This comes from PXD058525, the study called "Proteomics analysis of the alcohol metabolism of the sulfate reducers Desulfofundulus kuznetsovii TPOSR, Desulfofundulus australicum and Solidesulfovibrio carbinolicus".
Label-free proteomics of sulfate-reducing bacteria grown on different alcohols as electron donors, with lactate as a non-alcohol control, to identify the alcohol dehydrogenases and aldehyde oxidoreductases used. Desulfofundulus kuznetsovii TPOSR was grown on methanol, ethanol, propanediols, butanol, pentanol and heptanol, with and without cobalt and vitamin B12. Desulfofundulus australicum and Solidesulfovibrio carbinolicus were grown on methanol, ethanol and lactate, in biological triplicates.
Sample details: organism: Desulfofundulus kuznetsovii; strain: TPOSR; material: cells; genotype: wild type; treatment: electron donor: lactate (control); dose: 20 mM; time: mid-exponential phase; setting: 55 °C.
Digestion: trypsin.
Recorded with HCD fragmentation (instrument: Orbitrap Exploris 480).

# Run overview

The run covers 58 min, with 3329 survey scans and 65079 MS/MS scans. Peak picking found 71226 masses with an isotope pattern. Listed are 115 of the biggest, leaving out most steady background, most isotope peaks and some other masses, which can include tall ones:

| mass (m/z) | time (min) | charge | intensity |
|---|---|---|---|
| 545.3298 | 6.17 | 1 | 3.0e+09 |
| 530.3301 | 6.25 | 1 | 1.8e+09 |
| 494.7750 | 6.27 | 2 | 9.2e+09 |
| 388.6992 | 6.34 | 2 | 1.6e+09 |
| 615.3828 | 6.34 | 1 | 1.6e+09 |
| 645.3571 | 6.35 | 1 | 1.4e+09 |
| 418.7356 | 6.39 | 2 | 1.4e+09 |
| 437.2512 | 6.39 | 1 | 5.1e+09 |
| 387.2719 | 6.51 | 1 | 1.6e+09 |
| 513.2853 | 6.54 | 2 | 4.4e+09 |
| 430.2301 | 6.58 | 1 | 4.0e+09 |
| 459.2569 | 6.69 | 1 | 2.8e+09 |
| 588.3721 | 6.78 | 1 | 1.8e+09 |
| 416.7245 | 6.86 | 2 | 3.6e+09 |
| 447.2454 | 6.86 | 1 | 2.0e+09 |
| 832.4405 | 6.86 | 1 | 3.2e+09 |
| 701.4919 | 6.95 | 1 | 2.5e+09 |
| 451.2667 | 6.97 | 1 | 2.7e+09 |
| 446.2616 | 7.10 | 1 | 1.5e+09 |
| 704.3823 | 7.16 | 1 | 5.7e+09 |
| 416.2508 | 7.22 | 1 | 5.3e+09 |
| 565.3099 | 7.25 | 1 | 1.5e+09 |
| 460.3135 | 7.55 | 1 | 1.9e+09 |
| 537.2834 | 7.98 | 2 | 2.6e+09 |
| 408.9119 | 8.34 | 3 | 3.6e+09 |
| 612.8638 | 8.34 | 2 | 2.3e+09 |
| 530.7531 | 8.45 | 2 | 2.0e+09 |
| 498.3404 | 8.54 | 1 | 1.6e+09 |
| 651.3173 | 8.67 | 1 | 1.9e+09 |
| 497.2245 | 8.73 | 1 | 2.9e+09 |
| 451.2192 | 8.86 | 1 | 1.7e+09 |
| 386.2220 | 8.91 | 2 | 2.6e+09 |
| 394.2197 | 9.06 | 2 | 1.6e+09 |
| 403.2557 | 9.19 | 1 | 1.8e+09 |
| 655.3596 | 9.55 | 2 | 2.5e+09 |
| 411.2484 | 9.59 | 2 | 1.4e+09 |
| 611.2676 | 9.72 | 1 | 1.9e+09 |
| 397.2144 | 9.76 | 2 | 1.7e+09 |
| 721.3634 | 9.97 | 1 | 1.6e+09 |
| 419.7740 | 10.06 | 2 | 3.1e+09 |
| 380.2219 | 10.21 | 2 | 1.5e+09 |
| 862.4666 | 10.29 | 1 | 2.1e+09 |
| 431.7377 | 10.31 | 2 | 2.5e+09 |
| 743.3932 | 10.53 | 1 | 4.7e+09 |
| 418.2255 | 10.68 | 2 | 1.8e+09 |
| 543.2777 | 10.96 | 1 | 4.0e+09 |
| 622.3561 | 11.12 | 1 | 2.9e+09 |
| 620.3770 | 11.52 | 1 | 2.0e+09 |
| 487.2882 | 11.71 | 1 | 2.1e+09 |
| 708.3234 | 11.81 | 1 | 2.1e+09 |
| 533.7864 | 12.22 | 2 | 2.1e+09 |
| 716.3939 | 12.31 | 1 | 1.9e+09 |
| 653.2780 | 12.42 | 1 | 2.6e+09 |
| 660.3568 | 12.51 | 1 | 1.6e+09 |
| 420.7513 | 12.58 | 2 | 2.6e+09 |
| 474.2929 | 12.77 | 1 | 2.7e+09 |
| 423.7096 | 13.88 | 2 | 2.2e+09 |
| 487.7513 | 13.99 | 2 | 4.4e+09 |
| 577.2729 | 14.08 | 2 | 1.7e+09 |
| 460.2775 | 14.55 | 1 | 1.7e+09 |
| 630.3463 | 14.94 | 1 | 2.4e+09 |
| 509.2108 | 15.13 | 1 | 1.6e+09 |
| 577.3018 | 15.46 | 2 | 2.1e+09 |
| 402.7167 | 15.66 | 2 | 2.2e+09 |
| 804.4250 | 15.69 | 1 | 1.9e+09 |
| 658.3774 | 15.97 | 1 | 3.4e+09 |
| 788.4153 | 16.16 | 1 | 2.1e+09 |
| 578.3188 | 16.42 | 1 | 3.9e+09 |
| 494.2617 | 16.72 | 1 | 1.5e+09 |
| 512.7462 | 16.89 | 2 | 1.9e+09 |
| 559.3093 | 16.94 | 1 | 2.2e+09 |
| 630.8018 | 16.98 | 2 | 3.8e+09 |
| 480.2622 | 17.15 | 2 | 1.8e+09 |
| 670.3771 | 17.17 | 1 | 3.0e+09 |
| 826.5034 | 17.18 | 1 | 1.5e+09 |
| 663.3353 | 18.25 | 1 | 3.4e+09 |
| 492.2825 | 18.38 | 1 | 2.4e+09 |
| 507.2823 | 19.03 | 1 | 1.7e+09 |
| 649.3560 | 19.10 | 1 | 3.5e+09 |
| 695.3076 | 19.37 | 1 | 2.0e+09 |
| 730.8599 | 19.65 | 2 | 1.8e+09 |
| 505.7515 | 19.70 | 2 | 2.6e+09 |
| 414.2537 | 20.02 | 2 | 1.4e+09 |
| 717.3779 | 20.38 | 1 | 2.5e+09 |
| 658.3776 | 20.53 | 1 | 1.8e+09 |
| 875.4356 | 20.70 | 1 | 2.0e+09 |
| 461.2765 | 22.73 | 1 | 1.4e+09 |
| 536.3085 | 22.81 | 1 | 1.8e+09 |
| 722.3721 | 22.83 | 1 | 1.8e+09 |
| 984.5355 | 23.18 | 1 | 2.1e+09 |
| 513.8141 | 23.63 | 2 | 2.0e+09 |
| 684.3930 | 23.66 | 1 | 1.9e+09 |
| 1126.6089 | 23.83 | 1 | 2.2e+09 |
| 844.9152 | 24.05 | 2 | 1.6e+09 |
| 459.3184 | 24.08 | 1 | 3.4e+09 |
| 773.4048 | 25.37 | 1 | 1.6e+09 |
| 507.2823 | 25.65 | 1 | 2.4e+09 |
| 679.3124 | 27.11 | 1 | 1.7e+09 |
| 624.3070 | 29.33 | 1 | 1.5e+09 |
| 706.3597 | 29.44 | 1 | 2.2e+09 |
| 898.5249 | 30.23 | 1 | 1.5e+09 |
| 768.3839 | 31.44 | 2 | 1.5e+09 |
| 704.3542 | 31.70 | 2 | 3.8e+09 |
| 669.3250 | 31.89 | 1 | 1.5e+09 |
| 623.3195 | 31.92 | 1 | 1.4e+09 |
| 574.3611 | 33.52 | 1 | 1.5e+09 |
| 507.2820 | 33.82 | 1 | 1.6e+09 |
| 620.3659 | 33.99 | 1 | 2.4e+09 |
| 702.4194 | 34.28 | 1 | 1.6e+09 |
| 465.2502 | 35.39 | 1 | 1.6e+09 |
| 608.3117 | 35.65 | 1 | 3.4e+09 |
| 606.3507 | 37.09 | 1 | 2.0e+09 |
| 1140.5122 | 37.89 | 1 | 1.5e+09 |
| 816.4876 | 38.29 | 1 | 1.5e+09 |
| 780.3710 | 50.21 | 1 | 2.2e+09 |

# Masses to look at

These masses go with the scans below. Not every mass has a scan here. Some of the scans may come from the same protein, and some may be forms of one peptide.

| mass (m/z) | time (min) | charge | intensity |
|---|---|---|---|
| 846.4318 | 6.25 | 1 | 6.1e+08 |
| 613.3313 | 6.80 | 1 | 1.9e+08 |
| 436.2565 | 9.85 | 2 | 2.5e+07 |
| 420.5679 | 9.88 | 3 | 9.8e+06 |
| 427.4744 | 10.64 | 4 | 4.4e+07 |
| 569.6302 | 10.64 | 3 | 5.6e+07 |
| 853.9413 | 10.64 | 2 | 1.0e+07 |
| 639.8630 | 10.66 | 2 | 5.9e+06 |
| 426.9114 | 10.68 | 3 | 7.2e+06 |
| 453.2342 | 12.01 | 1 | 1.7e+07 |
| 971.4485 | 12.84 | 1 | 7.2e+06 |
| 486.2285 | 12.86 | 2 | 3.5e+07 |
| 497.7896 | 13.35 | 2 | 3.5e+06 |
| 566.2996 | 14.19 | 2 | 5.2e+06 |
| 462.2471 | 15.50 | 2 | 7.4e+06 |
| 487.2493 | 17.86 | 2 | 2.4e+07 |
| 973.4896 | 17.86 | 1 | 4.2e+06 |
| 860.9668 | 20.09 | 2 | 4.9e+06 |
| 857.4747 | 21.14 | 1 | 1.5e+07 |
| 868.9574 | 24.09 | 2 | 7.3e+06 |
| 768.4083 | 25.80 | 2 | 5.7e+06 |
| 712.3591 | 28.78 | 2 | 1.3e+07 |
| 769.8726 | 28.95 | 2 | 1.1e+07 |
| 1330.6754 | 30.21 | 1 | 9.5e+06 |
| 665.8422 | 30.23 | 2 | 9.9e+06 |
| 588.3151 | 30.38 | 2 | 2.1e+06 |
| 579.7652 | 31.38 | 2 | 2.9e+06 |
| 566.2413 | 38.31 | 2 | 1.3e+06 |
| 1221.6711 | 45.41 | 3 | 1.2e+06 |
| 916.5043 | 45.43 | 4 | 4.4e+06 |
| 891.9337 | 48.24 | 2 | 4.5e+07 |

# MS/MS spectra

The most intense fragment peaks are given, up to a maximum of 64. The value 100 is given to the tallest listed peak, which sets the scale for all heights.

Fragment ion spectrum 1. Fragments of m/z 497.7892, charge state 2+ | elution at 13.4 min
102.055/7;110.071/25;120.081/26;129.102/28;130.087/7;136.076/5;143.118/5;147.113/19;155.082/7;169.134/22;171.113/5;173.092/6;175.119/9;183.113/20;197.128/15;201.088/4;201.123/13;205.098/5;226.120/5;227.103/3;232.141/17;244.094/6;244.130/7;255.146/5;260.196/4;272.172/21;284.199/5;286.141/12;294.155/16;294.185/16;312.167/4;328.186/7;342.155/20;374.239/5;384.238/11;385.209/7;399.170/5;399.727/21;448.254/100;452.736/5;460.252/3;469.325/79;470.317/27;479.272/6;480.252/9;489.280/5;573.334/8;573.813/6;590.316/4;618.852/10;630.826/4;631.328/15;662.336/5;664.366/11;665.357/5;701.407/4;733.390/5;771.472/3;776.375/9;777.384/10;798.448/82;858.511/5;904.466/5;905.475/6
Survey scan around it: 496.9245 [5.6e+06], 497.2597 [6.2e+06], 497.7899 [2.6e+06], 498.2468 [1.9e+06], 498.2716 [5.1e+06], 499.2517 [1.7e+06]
Peptide call: VPPQLIDGR
How sure: confident, 99%
From: Copper amine oxidase N-terminal domain-containing protein (SAMN02745219_02739, A0A1M6JYG9, Desulfofundulus thermosubterraneus)
Annotated peaks: 169.134: a2, 175.119: y1, 197.128: b2, 232.141: y2, 286.141: internal IDG, 294.185: b3, 399.727: y7++, 448.254: y8++, 460.252: y4, 573.334: y5, 664.366: internal PPQLID, 798.448: y7

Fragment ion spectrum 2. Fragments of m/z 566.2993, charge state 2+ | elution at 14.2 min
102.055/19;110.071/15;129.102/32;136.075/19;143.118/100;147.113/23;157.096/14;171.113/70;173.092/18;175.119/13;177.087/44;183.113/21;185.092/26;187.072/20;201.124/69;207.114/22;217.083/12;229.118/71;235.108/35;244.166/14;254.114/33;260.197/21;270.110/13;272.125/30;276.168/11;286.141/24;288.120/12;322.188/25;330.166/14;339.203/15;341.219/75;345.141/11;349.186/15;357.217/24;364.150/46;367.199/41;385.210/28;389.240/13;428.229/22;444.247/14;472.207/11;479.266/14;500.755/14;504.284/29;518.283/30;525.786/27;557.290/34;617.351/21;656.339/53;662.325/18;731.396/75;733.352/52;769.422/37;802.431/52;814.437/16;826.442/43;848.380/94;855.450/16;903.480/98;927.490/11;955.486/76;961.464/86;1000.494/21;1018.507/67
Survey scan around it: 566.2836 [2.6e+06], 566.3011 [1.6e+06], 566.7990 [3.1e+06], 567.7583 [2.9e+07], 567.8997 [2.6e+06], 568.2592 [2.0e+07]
Peptide call: LDTANVEEIK
How sure: confident, 99%
From: Probable transaldolase (tal, A0A1M6KCQ2, Desulfofundulus thermosubterraneus)
Annotated peaks: 102.055: imm(E), 129.102: y1-H2O, 147.113: y1, 201.124: a2, 229.118: b2, 260.197: y2, 270.110: internal DTA-H2O, 288.120: internal DTA, 330.166: b3, 389.240: y3, 472.207: internal NVEE, 500.755: y9-H2O++, 518.283: y4, 557.290: p-H2O++, 617.351: y5, 731.396: y6, 802.431: y7, 903.480: y8, 1000.494: y9-H2O, 1018.507: y9

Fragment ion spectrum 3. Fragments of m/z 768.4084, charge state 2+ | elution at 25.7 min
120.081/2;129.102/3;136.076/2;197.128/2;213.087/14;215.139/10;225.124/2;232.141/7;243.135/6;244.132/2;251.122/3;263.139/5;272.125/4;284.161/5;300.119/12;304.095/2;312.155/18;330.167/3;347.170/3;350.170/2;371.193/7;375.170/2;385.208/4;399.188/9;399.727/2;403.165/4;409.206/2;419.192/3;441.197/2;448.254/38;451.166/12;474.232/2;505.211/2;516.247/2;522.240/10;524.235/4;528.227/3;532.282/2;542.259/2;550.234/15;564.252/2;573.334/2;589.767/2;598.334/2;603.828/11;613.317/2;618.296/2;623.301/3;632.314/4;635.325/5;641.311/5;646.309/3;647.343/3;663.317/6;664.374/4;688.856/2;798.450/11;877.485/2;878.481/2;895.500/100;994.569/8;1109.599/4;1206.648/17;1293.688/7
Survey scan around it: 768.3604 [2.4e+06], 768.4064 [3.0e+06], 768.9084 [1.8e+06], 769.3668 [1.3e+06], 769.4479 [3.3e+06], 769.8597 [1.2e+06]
Compared with scan 1, this peptide measures about 541.24 Da heavier. Recurring here: scan 1's y2, y5, y7, y7++ and y8++.
Peptide call: EISPDVPPQLIDGR
How sure: confident, 99%
From: Copper amine oxidase N-terminal domain-containing protein (SAMN02745219_02739, A0A1M6JYG9, Desulfofundulus thermosubterraneus)
Annotated peaks: 197.128: internal VP, 213.087: internal PD, 215.139: a2, 225.124: b2-H2O, 232.141: y2, 243.135: b2, 300.119: internal SPD, 312.155: b3-H2O, 330.167: b3, 347.170: y3, 399.188: internal SPDV, 399.727: y7++, 409.206: b4-H2O, 448.254: y8++, 524.235: b5-H2O, 573.334: y5, 603.828: y11++, 613.317: a6, 623.301: b6-H2O, 641.311: b6, 647.343: y12++, 798.450: y7, 877.485: y8-H2O, 878.481: y8-NH3, 895.500: y8, 994.569: y9, 1109.599: y10, 1206.648: y11, 1293.688: y12

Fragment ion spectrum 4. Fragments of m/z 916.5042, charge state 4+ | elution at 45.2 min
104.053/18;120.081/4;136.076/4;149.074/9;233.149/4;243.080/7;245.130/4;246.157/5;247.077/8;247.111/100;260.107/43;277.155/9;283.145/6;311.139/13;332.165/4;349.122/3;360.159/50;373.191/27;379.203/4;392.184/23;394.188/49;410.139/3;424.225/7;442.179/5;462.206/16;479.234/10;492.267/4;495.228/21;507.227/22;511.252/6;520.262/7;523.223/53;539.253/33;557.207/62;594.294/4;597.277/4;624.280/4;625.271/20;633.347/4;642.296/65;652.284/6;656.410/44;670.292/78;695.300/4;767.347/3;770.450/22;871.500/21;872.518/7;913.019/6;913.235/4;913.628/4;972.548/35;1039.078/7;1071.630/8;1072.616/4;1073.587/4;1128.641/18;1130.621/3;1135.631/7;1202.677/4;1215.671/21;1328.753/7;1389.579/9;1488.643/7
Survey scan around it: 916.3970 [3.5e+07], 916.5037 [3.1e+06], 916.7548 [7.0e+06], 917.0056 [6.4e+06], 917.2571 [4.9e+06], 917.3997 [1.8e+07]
Peptide call: MQLFLDTANVEEIKKAYALGVISGVTTNPSLIAR
How sure: probable, 90%
From: Probable transaldolase (tal, A0A1M6KCQ2, Desulfofundulus thermosubterraneus)
Annotated peaks: 104.053: imm(M), 120.081: imm(F), 136.076: imm(Y), 243.080: b2-NH3, 246.157: y2, 260.107: b2, 373.191: b3, 492.267: a4, 520.262: b4, 633.347: b5, 656.410: y6, 770.450: y7, 871.500: y8, 972.548: y9, 1071.630: y10, 1128.641: y11, 1215.671: y12, 1328.753: y13

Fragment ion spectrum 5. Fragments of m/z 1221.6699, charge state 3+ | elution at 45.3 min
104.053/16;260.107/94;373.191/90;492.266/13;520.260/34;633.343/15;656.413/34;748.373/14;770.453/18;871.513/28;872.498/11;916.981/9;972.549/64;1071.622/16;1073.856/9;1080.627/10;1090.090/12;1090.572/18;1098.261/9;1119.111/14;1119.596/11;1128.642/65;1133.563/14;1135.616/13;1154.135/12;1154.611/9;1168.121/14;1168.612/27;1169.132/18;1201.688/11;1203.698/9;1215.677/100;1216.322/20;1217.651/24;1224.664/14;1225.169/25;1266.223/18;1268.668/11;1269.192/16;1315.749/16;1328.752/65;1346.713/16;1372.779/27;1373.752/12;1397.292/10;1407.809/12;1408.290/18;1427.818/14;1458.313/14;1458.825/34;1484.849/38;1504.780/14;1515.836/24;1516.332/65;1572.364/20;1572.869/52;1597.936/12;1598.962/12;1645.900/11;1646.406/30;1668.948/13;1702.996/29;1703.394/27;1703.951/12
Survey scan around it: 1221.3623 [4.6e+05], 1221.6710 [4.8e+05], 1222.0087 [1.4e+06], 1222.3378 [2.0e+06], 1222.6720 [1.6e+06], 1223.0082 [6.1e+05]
The same neutral mass as scan 4, at another charge and at about the same time. Recurring here: that scan's y6, y7, y8, y9, y10, y11, y12 and y13.
Peptide call: MQLFLDTANVEEIKKAYALGVISGVTTNPSLIAR
How sure: confident, 99%
From: Probable transaldolase (tal, A0A1M6KCQ2, Desulfofundulus thermosubterraneus)
Annotated peaks: 104.053: imm(M), 260.107: b2, 373.191: b3, 492.266: a4, 520.260: b4, 633.343: b5, 656.413: y6, 748.373: b6, 770.453: y7, 871.513: y8, 972.549: y9, 1071.622: y10, 1090.090: b19++, 1128.642: y11, 1133.563: b10, 1168.121: b21++, 1215.677: y12, 1224.664: b22++, 1225.169: b22++ M+1, 1328.752: y13, 1407.809: y27++, 1427.818: y14, 1458.313: y28++, 1458.825: y28++ M+1, 1484.849: y15, 1515.836: y29++, 1516.332: y29++ M+1, 1572.364: y30++, 1572.869: y30++ M+1, 1597.936: y16, 1645.900: y31++, 1646.406: y31++ M+1, 1668.948: y17

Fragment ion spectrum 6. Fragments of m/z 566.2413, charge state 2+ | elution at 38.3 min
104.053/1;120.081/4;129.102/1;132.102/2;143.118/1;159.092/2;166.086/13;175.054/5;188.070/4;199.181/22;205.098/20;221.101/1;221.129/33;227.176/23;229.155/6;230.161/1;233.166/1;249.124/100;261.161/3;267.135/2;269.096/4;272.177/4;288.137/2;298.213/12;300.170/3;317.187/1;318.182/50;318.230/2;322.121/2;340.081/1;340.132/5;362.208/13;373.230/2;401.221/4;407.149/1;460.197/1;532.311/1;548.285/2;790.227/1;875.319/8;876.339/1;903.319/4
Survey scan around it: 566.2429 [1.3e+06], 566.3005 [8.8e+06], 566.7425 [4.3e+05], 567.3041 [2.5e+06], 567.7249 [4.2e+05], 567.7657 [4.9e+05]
Peptide call: unassigned

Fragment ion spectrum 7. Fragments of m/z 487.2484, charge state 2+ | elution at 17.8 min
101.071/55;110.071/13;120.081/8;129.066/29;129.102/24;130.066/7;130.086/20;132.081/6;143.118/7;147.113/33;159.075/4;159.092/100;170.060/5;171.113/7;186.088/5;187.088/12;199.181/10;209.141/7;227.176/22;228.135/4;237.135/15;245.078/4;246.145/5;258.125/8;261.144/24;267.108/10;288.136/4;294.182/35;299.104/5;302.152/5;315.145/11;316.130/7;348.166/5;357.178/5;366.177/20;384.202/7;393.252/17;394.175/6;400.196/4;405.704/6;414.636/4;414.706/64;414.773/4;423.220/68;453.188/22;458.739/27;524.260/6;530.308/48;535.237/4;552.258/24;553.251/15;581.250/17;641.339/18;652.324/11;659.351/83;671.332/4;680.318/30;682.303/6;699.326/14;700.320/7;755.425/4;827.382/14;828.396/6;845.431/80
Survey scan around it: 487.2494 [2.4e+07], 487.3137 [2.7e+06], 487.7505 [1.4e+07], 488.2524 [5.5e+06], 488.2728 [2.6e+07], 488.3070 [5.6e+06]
Peptide call: GAWEHVFK
How sure: confident, 99%
From: Copper amine oxidase N-terminal domain-containing protein (SAMN02745219_02739, A0A1M6JYG9, Desulfofundulus thermosubterraneus)
Annotated peaks: 101.071: a2, 110.071: imm(H), 120.081: imm(F), 129.066: b2, 129.102: y1-H2O, 130.086: y1-NH3, 147.113: y1, 159.092: imm(W), 209.141: internal HV-CO, 237.135: internal HV, 258.125: internal AW, 267.108: internal EH, 288.136: internal WE-CO, 294.182: y2, 315.145: b3, 316.130: internal WE, 348.166: internal EHV-H2O, 366.177: internal EHV, 384.202: internal HVF, 393.252: y3, 414.706: y6-NH3++, 423.220: y6++, 453.188: internal WEH, 458.739: y7++, 530.308: y4, 552.258: internal WEHV, 553.251: a5, 581.250: b5, 641.339: y5-H2O, 652.324: a6, 659.351: y5, 680.318: b6, 827.382: b7, 828.396: y6-NH3, 845.431: y6

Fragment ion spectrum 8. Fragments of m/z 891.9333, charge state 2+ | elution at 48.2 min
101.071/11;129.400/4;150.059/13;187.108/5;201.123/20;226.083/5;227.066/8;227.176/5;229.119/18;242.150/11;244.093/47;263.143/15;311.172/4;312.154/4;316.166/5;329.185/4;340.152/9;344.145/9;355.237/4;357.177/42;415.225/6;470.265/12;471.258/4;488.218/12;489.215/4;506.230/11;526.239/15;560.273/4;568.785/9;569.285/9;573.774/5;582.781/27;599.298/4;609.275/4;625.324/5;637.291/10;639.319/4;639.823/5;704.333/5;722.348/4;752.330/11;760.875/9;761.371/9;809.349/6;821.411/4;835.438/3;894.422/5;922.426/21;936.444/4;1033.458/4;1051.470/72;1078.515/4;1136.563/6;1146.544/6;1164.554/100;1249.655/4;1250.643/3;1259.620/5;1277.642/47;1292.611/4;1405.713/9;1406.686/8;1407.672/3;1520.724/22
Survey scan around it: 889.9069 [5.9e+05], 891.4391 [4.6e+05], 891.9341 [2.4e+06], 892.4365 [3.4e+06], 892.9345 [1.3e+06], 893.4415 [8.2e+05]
Peptide call: LDDVGHDGLELIQDIM
How sure: confident, 99%
From: Probable transaldolase (tal, A0A1M6KCQ2, Desulfofundulus thermosubterraneus)
Annotated peaks: 101.071: imm(Q), 150.059: y1, 201.123: a2, 227.176: internal LI, 229.119: b2, 242.150: internal IQ, 244.093: internal QD, 263.143: y2, 344.145: b3, 355.237: internal LIQ, 357.177: internal IQD, 470.265: internal LIQD, 488.218: y4-H2O, 506.230: y4, 526.239: b10++, 573.774: b11-H2O++, 582.781: b11++, 637.291: b6, 639.319: b12++, 639.823: b12++ M+1, 752.330: b7, 760.875: b14++, 761.371: b14++ M+1, 809.349: b8, 922.426: b9, 1033.458: b10-H2O, 1051.470: b10, 1136.563: a11, 1146.544: b11-H2O, 1164.554: b11, 1259.620: b12-H2O, 1277.642: b12, 1405.713: b13, 1520.724: b14

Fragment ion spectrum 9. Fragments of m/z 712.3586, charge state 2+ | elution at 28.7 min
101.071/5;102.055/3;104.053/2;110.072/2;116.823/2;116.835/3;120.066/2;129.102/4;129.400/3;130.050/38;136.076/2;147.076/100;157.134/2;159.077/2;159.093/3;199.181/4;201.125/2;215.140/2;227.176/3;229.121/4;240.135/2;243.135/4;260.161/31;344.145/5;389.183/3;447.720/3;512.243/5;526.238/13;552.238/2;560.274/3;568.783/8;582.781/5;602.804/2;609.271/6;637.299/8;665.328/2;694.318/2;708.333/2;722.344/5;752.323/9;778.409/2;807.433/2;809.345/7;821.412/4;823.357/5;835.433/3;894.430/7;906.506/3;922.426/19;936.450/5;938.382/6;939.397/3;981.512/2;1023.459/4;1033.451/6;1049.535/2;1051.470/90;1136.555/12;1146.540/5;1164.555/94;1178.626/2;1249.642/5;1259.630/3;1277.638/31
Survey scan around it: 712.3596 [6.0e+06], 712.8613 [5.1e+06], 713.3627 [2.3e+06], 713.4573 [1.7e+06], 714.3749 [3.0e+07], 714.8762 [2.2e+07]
Against scan 8, this peptide measures about 359.15 Da lighter. The peaks in common include that scan's b7, b8, b9, b10, b10++, b11, b11++ and b12. Shifted by that mass: scan 8's y4 to 147.076 (y1 here).
Peptide call: LDDVGHDGLELIQ
How sure: confident, 99%
From: Probable transaldolase (tal, A0A1M6KCQ2, Desulfofundulus thermosubterraneus)
Annotated peaks: 101.071: imm(Q), 102.055: imm(E), 110.072: imm(H), 130.050: y1-NH3, 147.076: y1, 199.181: internal LI-CO, 201.125: a2, 227.176: internal LI, 229.121: b2, 243.135: y2-NH3, 260.161: y2, 344.145: b3, 526.238: b10++, 582.781: b11++, 637.299: b6, 752.323: b7, 809.345: b8, 894.430: a9, 922.426: b9, 1033.451: b10-H2O, 1051.470: b10, 1136.555: a11, 1146.540: b11-H2O, 1164.555: b11, 1249.642: a12, 1259.630: b12-H2O, 1277.638: b12

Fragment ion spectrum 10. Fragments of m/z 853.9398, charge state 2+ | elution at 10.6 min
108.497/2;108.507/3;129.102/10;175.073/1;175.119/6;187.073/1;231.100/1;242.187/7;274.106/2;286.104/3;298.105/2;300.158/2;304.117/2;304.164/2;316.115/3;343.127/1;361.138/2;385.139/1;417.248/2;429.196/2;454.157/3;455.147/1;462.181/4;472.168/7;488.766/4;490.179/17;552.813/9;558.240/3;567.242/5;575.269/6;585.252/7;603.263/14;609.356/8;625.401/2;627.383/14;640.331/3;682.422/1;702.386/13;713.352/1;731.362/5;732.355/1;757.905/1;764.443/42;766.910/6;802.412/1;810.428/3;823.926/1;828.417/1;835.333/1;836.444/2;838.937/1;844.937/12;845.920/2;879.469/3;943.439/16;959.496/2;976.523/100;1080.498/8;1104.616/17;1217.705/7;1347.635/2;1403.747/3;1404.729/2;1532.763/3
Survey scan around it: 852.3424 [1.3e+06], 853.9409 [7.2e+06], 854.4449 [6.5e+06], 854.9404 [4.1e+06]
Peptide call: SSEGELKPDHPLIER
How sure: confident, 99%
From: Copper amine oxidase N-terminal domain-containing protein (SAMN02745219_02739, A0A1M6JYG9, Desulfofundulus thermosubterraneus)
Annotated peaks: 175.073: b2, 175.119: y1, 187.073: internal EG, 242.187: internal LK, 274.106: internal SEG, 286.104: b3-H2O, 298.105: internal EGE-H2O, 300.158: internal GEL, 304.117: b3, 304.164: y2, 316.115: internal EGE, 343.127: b4-H2O, 361.138: b4, 417.248: y3, 429.196: internal EGEL, 462.181: a5, 472.168: b5-H2O, 488.766: y8++, 490.179: b5, 552.813: y9++, 575.269: a6, 585.252: b6-H2O, 603.263: b6, 609.356: y10++, 627.383: y5, 702.386: y12++, 713.352: b7-H2O, 731.362: b7, 757.905: y13-H2O++, 764.443: y6, 766.910: y13++, 810.428: y14++, 828.417: b8, 844.937: p-H2O++, 879.469: y7, 943.439: b9, 959.496: y8-NH3, 976.523: y8, 1080.498: b10, 1104.616: y9, 1217.705: y10, 1532.763: b14

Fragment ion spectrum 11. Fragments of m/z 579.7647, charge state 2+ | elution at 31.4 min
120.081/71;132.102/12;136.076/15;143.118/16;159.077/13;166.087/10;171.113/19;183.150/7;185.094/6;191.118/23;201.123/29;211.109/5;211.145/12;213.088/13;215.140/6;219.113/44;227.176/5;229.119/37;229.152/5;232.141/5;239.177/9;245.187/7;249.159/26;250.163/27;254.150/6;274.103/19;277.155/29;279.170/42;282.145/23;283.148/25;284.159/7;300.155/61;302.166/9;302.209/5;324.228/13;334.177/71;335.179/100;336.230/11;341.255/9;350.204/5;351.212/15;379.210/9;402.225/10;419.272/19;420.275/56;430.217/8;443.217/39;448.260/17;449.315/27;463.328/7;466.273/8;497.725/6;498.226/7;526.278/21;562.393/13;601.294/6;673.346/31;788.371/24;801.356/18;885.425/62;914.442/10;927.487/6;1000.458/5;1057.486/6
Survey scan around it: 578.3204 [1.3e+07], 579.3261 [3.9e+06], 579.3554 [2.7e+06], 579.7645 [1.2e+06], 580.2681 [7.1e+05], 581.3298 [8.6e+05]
Peptide call: TGDPDFFFGR
How sure: confident, 99%
From: Peptide/nickel transport system substrate-binding protein (SAMN02745219_00745, A0A1M6CT31, Desulfofundulus thermosubterraneus)
Annotated peaks: 120.081: imm(F), 159.077: b2, 232.141: y2, 274.103: b3, 379.210: y3, 443.217: y7++, 526.278: y4, 673.346: y5, 788.371: y6, 885.425: y7, 1000.458: y8

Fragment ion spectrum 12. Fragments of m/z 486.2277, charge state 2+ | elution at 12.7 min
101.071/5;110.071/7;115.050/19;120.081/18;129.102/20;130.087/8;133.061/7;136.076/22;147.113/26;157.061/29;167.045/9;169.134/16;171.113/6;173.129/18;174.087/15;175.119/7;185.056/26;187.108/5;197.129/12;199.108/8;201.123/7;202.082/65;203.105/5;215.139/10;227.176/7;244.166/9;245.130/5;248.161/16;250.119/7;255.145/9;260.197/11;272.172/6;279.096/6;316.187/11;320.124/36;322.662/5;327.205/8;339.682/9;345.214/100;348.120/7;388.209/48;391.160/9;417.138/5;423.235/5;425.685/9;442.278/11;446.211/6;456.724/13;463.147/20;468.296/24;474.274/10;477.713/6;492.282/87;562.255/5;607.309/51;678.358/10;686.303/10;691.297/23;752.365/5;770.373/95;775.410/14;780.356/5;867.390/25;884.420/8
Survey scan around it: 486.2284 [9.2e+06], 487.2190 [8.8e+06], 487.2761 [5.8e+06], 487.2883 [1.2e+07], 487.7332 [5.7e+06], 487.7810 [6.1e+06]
Peptide call: SNYDFPTK
How sure: confident, 99%
From: a variant or close relative of Probable transaldolase (tal, A0A1M6KCQ2, Desulfofundulus thermosubterraneus)
Annotated peaks: 120.081: imm(F), 129.102: y1-H2O, 130.087: y1-NH3, 136.076: imm(Y), 147.113: y1, 171.113: internal PT-CO, 174.087: a2, 185.056: b2-NH3, 199.108: internal PT, 202.082: b2, 245.130: internal FP, 248.161: y2, 279.096: internal YD, 327.205: y3-H2O, 345.214: y3, 348.120: b3-NH3, 463.147: b4-NH3, 474.274: y4-H2O, 477.713: p-NH3++, 492.282: y4, 607.309: y5, 752.365: y6-H2O, 770.373: y6, 867.390: y7-NH3, 884.420: y7

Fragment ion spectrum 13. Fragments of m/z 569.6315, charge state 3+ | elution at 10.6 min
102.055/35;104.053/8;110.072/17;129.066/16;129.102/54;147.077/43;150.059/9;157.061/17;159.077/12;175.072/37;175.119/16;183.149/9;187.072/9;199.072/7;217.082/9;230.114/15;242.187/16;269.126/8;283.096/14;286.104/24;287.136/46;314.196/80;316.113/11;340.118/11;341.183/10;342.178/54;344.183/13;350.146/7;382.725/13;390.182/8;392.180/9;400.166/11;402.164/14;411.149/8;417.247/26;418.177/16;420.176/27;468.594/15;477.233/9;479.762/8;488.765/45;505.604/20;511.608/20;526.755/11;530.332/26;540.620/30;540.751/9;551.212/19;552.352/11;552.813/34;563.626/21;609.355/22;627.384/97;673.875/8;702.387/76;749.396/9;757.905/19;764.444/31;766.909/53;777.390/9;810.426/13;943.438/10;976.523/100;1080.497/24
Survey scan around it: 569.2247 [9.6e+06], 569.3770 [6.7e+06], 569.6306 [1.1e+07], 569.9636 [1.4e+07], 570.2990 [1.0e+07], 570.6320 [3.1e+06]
Same neutral mass as scan 10, in a different charge state and at about the same time. Recurring here: scan 10's y6, y8, y8++, y9++, y10++, y12++, y13++ and y14++.
Peptide call: SSEGELKPDHPLIER
How sure: confident, 99%
From: Copper amine oxidase N-terminal domain-containing protein (SAMN02745219_02739, A0A1M6JYG9, Desulfofundulus thermosubterraneus)
Annotated peaks: 102.055: imm(E), 110.072: imm(H), 147.077: a2, 157.061: b2-H2O, 159.077: internal EG-CO, 175.072: b2, 175.119: y1, 187.072: internal EG, 199.072: internal SE-H2O, 217.082: internal SE, 242.187: internal LK, 286.104: b3-H2O, 287.136: y2-NH3, 314.196: y5++, 316.113: internal EGE, 341.183: internal KPD, 350.146: internal PDH, 382.725: y6++, 417.247: y3, 468.594: y12+++, 479.762: y8-H2O++, 488.765: y8++, 511.608: y13+++, 530.332: y4, 540.620: y14+++, 540.751: b10++, 552.813: y9++, 563.626: p-H2O+++, 609.355: y10++, 627.384: y5, 673.875: y11++, 702.387: y12++, 757.905: y13-H2O++, 764.444: y6, 766.909: y13++, 810.426: y14++, 943.438: b9, 976.523: y8, 1080.497: b10

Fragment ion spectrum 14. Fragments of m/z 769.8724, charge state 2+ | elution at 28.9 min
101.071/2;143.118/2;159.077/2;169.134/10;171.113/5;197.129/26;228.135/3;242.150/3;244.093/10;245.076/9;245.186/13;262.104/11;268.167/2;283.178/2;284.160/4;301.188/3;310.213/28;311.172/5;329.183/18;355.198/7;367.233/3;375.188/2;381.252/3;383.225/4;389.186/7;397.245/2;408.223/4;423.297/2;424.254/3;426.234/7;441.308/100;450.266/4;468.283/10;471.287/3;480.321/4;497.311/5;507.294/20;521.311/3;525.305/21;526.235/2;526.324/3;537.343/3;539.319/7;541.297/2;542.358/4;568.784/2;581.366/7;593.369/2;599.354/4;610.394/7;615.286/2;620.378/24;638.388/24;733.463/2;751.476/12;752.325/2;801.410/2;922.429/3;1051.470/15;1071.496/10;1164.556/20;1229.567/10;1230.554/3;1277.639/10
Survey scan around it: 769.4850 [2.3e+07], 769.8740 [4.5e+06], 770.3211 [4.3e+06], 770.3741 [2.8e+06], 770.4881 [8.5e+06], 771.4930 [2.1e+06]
Relative to scan 9, this peptide measures about 115.03 Da heavier. Shared peaks include scan 9's b7, b9, b10, b10++, b11 and b12. Shifted by that mass: that scan's y1 to 262.104 (y2 here), y2 to 375.188 (y3 here).
Peptide call: LDDVGHDGLELIQD
How sure: probable, 85%
Runners-up: something unlisted - unlikely, 15%
From: Probable transaldolase (tal, A0A1M6KCQ2, Desulfofundulus thermosubterraneus)
Annotated peaks: 101.071: imm(Q), 244.093: y2-H2O, 245.076: y2-NH3, 262.104: y2, 375.188: y3, 526.235: b10++, 752.325: b7, 922.429: b9, 1051.470: b10, 1164.556: b11, 1277.639: b12

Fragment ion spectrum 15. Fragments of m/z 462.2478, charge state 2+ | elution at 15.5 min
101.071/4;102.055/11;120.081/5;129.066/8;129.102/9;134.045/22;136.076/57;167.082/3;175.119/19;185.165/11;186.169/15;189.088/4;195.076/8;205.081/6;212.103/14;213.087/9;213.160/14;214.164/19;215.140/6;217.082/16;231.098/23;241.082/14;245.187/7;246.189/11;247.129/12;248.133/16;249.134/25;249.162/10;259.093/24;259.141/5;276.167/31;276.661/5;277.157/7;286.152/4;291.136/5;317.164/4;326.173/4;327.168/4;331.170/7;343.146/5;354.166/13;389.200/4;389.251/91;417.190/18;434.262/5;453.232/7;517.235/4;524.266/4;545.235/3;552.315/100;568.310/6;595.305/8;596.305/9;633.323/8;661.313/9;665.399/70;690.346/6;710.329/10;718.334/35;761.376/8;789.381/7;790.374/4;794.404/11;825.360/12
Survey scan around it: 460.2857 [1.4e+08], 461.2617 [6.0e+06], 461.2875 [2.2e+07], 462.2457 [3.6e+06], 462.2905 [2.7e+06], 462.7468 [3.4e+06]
Peptide call: EELYLTR
How sure: probable, 90%
From: Copper amine oxidase N-terminal domain-containing protein (SAMN02745219_02739, A0A1M6JYG9, Desulfofundulus thermosubterraneus)
Annotated peaks: 102.055: a1, 136.076: imm(Y), 175.119: y1, 215.140: internal LT, 231.098: a2, 241.082: b2-H2O, 249.162: internal LY-CO, 259.093: b2, 259.141: y2-NH3, 276.167: y2, 276.661: y4++, 277.157: internal LY, 354.166: b3-H2O, 389.251: y3, 517.235: b4-H2O, 552.315: y4, 665.399: y5

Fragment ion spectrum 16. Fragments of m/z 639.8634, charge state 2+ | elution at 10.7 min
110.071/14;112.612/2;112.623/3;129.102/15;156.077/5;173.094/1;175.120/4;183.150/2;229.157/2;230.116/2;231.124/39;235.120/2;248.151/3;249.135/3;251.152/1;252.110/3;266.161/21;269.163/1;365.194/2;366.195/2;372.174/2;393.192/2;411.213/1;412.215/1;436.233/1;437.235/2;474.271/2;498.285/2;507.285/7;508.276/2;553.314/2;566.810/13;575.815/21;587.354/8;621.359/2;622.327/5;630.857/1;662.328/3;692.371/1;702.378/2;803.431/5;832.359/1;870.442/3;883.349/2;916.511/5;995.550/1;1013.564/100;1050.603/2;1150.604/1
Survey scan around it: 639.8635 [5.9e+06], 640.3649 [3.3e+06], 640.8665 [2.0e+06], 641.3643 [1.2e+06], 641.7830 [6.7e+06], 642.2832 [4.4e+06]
Peptide call: KHPLTDIGIER
How sure: confident, 99%
From: Probable transaldolase (tal, A0A1M6KCQ2, Desulfofundulus thermosubterraneus)
Annotated peaks: 110.071: imm(H), 175.120: y1, 235.120: internal HP, 248.151: b2-H2O, 249.135: b2-NH3, 266.161: b2, 474.271: y4, 498.285: y9-H2O++, 507.285: y9++, 566.810: y10-H2O++, 575.815: y10++, 587.354: y5, 630.857: p-H2O++, 692.371: b6, 702.378: y6, 803.431: y7, 916.511: y8, 995.550: y9-H2O, 1013.564: y9

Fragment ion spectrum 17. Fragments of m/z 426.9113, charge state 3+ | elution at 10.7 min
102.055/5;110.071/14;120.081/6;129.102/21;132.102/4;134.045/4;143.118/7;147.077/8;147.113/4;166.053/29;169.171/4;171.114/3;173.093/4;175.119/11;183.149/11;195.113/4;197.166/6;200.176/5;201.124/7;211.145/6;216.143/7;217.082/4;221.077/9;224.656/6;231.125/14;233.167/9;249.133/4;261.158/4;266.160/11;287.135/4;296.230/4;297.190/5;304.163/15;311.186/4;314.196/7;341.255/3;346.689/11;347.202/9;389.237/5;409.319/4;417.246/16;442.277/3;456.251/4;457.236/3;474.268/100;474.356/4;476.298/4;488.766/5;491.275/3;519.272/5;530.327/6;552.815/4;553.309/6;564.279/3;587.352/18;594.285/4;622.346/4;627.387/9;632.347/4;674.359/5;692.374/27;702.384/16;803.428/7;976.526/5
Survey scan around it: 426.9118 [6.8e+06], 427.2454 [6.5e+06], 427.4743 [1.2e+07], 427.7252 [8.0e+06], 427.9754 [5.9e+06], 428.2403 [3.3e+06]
The same neutral mass as scan 16, at another charge and at about the same time. Recurring here: that scan's b2, b6, y1, y4, y5, y6 and y7.
Peptide call: KHPLTDIGIER
How sure: confident, 99%
From: Probable transaldolase (tal, A0A1M6KCQ2, Desulfofundulus thermosubterraneus)
Annotated peaks: 102.055: imm(E), 110.071: imm(H), 143.118: internal IG-CO, 171.114: internal IG, 175.119: y1, 183.149: internal PL-CO, 211.145: internal PL, 217.082: internal TD, 249.133: b2-NH3, 266.160: b2, 287.135: y2-NH3, 304.163: y2, 346.689: b6++, 417.246: y3, 456.251: y4-H2O, 457.236: y4-NH3, 474.268: y4, 476.298: b4, 587.352: y5, 674.359: b6-H2O, 692.374: b6, 702.384: y6, 803.428: y7

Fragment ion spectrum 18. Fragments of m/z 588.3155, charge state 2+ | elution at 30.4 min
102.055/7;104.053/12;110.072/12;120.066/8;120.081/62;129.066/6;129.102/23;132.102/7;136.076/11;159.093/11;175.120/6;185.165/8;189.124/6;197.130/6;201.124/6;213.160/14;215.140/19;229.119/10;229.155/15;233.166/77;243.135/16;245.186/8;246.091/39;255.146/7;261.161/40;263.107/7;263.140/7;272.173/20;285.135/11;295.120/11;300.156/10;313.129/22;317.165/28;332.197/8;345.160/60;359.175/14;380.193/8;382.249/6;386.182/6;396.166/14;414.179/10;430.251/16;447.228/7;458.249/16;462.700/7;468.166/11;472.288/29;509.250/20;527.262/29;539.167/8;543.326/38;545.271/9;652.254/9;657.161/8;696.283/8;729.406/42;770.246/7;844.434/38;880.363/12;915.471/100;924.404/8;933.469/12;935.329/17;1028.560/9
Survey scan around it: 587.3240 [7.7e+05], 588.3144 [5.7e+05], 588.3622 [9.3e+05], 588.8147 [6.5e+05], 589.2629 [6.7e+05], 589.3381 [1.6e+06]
Peptide call: FLADWATVPR
How sure: confident, 99%
From: Probable transaldolase (tal, A0A1M6KCQ2, Desulfofundulus thermosubterraneus)
Annotated peaks: 120.081: imm(F), 159.093: imm(W), 175.120: y1, 197.130: internal VP, 201.124: internal TV, 233.166: a2, 255.146: y2-NH3, 261.161: b2, 272.173: y2, 300.156: internal LAD, 332.197: b3, 359.175: internal WAT, 447.228: b4, 472.288: y4, 543.326: y5, 729.406: y6, 844.434: y7, 915.471: y8, 1028.560: y9

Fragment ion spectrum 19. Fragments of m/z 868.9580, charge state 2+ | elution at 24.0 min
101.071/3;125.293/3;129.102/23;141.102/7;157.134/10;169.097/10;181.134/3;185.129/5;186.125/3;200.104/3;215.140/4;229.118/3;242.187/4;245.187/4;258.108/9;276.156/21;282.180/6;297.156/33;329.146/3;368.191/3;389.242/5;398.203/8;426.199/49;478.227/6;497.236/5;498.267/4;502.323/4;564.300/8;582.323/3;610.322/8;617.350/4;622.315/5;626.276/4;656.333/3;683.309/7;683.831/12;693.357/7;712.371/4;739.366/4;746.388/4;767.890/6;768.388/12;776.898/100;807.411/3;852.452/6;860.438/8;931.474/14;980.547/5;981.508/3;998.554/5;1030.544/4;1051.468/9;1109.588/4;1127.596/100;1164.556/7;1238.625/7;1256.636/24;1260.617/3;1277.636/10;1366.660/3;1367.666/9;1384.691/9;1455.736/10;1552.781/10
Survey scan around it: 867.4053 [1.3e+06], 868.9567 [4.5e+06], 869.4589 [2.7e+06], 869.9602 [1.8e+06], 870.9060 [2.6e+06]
Peptide call: ALPAQEPVANEDLLKE
How sure: confident, 99%
From: Copper amine oxidase N-terminal domain-containing protein (SAMN02745219_02739, A0A1M6JYG9, Desulfofundulus thermosubterraneus)
Annotated peaks: 101.071: imm(Q), 141.102: internal PA-CO, 157.134: a2, 169.097: internal PA, 185.129: b2, 200.104: internal AQ, 229.118: internal DL, 242.187: internal LK, 258.108: internal QE, 276.156: y2, 282.180: b3, 297.156: internal PAQ, 329.146: internal AQE, 389.242: y3, 426.199: internal PAQE, 502.323: y4, 564.300: y10++, 582.323: a6, 610.322: b6, 617.350: y5, 626.276: internal PVANED, 746.388: y6, 767.890: y14-H2O++, 768.388: y14-NH3++, 776.898: y14++, 860.438: y7, 931.474: y8, 1030.544: y9, 1109.588: y10-H2O, 1127.596: y10, 1238.625: y11-H2O, 1256.636: y11, 1367.666: y12-NH3, 1384.691: y12, 1455.736: y13, 1552.781: y14

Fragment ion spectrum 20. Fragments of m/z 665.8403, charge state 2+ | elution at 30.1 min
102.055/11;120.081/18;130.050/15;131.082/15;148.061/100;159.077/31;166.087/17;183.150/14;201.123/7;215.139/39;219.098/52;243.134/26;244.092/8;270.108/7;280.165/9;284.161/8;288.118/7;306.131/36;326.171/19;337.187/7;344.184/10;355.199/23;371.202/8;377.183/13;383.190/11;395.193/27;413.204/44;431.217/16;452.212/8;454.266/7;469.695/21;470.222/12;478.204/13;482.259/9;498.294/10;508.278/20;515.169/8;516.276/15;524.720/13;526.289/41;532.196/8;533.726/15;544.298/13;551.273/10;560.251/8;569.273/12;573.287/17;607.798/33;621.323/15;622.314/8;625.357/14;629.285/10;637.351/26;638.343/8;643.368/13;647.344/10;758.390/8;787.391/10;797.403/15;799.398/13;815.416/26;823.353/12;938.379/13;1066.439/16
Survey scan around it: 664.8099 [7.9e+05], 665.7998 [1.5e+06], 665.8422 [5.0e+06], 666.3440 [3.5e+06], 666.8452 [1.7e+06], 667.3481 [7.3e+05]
Peptide call: EITSIVDGPISAE
How sure: confident, 99%
From: Probable transaldolase (tal, A0A1M6KCQ2, Desulfofundulus thermosubterraneus)
Annotated peaks: 102.055: a1, 130.050: y1-H2O, 131.082: internal SA-CO, 148.061: y1, 159.077: internal SA, 201.123: internal SI, 215.139: a2, 219.098: y2, 243.134: b2, 270.108: internal DGP, 288.118: y3-H2O, 306.131: y3, 326.171: b3-H2O, 344.184: b3, 355.199: internal GPIS, 383.190: internal DGPI, 413.204: b4-H2O, 431.217: b4, 526.289: b5-H2O, 544.298: b5, 573.287: y6, 625.357: b6-H2O, 643.368: b6, 758.390: b7, 787.391: y8, 797.403: b8-H2O, 815.416: b8

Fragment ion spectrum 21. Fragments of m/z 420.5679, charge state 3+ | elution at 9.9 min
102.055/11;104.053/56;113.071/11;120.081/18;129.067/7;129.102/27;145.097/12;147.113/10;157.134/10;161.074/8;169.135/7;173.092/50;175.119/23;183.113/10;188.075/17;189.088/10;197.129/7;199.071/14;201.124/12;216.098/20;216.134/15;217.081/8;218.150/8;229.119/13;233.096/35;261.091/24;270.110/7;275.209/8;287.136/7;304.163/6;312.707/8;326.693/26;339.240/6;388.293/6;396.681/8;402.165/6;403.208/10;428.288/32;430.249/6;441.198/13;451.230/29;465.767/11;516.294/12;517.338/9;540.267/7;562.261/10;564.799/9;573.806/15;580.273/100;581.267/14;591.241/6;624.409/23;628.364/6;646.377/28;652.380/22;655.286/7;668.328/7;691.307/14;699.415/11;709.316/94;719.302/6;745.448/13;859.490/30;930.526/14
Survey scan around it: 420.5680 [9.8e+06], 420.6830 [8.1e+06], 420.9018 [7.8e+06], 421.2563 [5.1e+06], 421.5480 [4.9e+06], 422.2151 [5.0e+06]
Against scan 2, this peptide measures about 128.10 Da heavier. The peaks in common include scan 2's b2 and y1. Moved by the same mass: that scan's y2 to 388.293 (y3 here), y3 to 517.338 (y4 here), y4 to 646.377 (y5 here), y5 to 745.448 (y6 here), y6 to 859.490 (y7 here).
Peptide call: LDTANVEEIKK
How sure: confident, 99%
From: Probable transaldolase (tal, A0A1M6KCQ2, Desulfofundulus thermosubterraneus)
Annotated peaks: 102.055: imm(E), 129.102: y1-H2O, 147.113: y1, 201.124: a2, 229.119: b2, 275.209: y2, 388.293: y3, 430.249: y7++, 465.767: y8++, 516.294: y9++, 517.338: y4, 564.799: y10-H2O++, 573.806: y10++, 628.364: y5-H2O, 646.377: y5, 745.448: y6, 859.490: y7, 930.526: y8

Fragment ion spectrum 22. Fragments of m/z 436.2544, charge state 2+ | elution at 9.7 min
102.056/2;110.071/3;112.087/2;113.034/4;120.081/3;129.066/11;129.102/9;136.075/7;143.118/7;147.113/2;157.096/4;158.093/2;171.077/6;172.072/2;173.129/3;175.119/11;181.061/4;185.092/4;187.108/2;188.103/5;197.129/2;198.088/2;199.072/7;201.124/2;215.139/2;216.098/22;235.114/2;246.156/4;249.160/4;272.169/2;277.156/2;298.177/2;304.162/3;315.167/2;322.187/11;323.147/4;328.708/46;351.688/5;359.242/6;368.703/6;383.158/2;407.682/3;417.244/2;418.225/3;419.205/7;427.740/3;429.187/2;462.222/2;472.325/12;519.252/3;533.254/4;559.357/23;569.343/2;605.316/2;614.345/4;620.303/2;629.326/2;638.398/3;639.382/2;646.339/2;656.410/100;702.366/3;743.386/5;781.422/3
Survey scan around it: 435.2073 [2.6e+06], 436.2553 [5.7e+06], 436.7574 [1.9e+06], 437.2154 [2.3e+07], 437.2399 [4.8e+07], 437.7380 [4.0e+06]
Peptide call: TNPSLIAR
How sure: confident, 99%
From: Probable transaldolase (tal, A0A1M6KCQ2, Desulfofundulus thermosubterraneus)
Annotated peaks: 112.087: imm(R-NH3), 157.096: internal PS-CO, 158.093: y1-NH3, 173.129: internal SL-CO, 175.119: y1, 185.092: internal PS, 188.103: a2, 198.088: b2-H2O, 199.072: b2-NH3, 201.124: internal SL, 216.098: b2, 246.156: y2, 298.177: internal PSL, 328.708: y6++, 359.242: y3, 383.158: b4-NH3, 427.740: p-NH3++, 472.325: y4, 559.357: y5, 638.398: y6-H2O, 639.382: y6-NH3, 656.410: y6

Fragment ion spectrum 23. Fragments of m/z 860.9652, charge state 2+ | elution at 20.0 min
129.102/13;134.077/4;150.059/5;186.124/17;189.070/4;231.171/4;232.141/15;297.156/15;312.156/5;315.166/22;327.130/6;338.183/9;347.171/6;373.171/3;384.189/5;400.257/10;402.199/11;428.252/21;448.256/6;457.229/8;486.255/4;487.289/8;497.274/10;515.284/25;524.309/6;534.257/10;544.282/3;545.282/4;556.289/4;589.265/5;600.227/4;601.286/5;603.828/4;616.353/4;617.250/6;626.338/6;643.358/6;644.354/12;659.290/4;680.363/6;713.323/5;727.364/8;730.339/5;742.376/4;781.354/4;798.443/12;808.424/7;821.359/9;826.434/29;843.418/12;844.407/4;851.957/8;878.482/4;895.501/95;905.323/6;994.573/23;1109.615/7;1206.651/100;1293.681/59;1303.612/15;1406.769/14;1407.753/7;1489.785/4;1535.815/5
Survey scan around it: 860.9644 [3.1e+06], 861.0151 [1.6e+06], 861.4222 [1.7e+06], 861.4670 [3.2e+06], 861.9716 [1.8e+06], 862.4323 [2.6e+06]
Against scan 3, the neutral mass is about 185.11 Da heavier. Shared peaks include that scan's y3, y7, y8, y8++, y9, y11, y11++ and y12. Shifted by that mass: scan 3's b2 to 428.252 (b4 here), b3 to 515.284 (b5 here), b6 to 826.434 (b8 here).
Peptide call: GKEISPDVPPQLIDGR
How sure: confident, 99%
From: Copper amine oxidase N-terminal domain-containing protein (SAMN02745219_02739, A0A1M6JYG9, Desulfofundulus thermosubterraneus)
Annotated peaks: 186.124: b2, 232.141: y2, 297.156: b3-H2O, 312.156: internal PDV, 315.166: b3, 347.171: y3, 400.257: a4, 428.252: b4, 448.256: y8++, 487.289: a5, 497.274: b5-H2O, 515.284: b5, 603.828: y11++, 727.364: b7, 798.443: y7, 808.424: b8-H2O, 826.434: b8, 851.957: p-H2O++, 878.482: y8-NH3, 895.501: y8, 994.573: y9, 1206.651: y11, 1293.681: y12, 1406.769: y13, 1489.785: b14, 1535.815: y14

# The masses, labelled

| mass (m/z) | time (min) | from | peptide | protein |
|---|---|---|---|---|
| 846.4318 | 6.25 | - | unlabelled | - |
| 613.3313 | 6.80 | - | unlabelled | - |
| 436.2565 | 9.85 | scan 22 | TNPSLIAR | tal |
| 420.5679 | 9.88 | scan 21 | LDTANVEEIKK | tal |
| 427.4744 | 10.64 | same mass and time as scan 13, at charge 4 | SSEGELKPDHPLIER | Copper amine oxidase N-terminal domain-containing protein (A0A1M6JYG9) |
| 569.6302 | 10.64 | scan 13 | SSEGELKPDHPLIER | Copper amine oxidase N-terminal domain-containing protein (A0A1M6JYG9) |
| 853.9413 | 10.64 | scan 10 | SSEGELKPDHPLIER | Copper amine oxidase N-terminal domain-containing protein (A0A1M6JYG9) |
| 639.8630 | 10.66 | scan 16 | KHPLTDIGIER | tal |
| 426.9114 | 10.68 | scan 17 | KHPLTDIGIER | tal |
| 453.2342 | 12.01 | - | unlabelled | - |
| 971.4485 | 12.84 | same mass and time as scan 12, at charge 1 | SNYDFPTK | a variant or close relative of tal |
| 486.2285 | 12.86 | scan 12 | SNYDFPTK | a variant or close relative of tal |
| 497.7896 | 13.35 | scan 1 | VPPQLIDGR | Copper amine oxidase N-terminal domain-containing protein (A0A1M6JYG9) |
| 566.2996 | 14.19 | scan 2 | LDTANVEEIK | tal |
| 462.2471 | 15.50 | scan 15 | EELYLTR | Copper amine oxidase N-terminal domain-containing protein (A0A1M6JYG9) |
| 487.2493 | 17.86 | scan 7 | GAWEHVFK | Copper amine oxidase N-terminal domain-containing protein (A0A1M6JYG9) |
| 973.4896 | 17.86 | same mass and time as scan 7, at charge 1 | GAWEHVFK | Copper amine oxidase N-terminal domain-containing protein (A0A1M6JYG9) |
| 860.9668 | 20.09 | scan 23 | GKEISPDVPPQLIDGR | Copper amine oxidase N-terminal domain-containing protein (A0A1M6JYG9) |
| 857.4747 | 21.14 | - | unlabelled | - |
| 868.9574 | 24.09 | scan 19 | ALPAQEPVANEDLLKE | Copper amine oxidase N-terminal domain-containing protein (A0A1M6JYG9) |
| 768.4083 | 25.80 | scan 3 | EISPDVPPQLIDGR | Copper amine oxidase N-terminal domain-containing protein (A0A1M6JYG9) |
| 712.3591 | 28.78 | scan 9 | LDDVGHDGLELIQ | tal |
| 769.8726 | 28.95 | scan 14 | LDDVGHDGLELIQD | tal |
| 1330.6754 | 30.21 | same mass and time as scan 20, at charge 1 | EITSIVDGPISAE | tal |
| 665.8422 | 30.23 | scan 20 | EITSIVDGPISAE | tal |
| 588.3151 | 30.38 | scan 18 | FLADWATVPR | tal |
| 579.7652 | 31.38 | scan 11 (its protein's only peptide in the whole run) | TGDPDFFFGR | Peptide/nickel transport system substrate-binding protein (A0A1M6CT31) (rests on one peptide) |
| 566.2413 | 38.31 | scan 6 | unlabelled | - |
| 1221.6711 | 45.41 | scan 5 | MQLFLDTANVEEIKKAYALGVISGVTTNPSLIAR | tal |
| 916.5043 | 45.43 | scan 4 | MQLFLDTANVEEIKKAYALGVISGVTTNPSLIAR | tal |
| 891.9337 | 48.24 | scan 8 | LDDVGHDGLELIQDIM | tal |

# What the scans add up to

- Scans 1, 3, 7, 10, 13, 15, 19 and 23: 7 peptides of Copper amine oxidase N-terminal domain-containing protein (SAMN02745219_02739, A0A1M6JYG9, Desulfofundulus thermosubterraneus). These scans cover residues 43-58, 199-205, 213-220, 271-285 and 290-305 of its 354 residues.
- Scans 2, 4, 5, 8, 9, 12, 14, 16, 17, 18, 20, 21 and 22: 11 peptides of Probable transaldolase (tal, A0A1M6KCQ2, Desulfofundulus thermosubterraneus) or of its close relatives.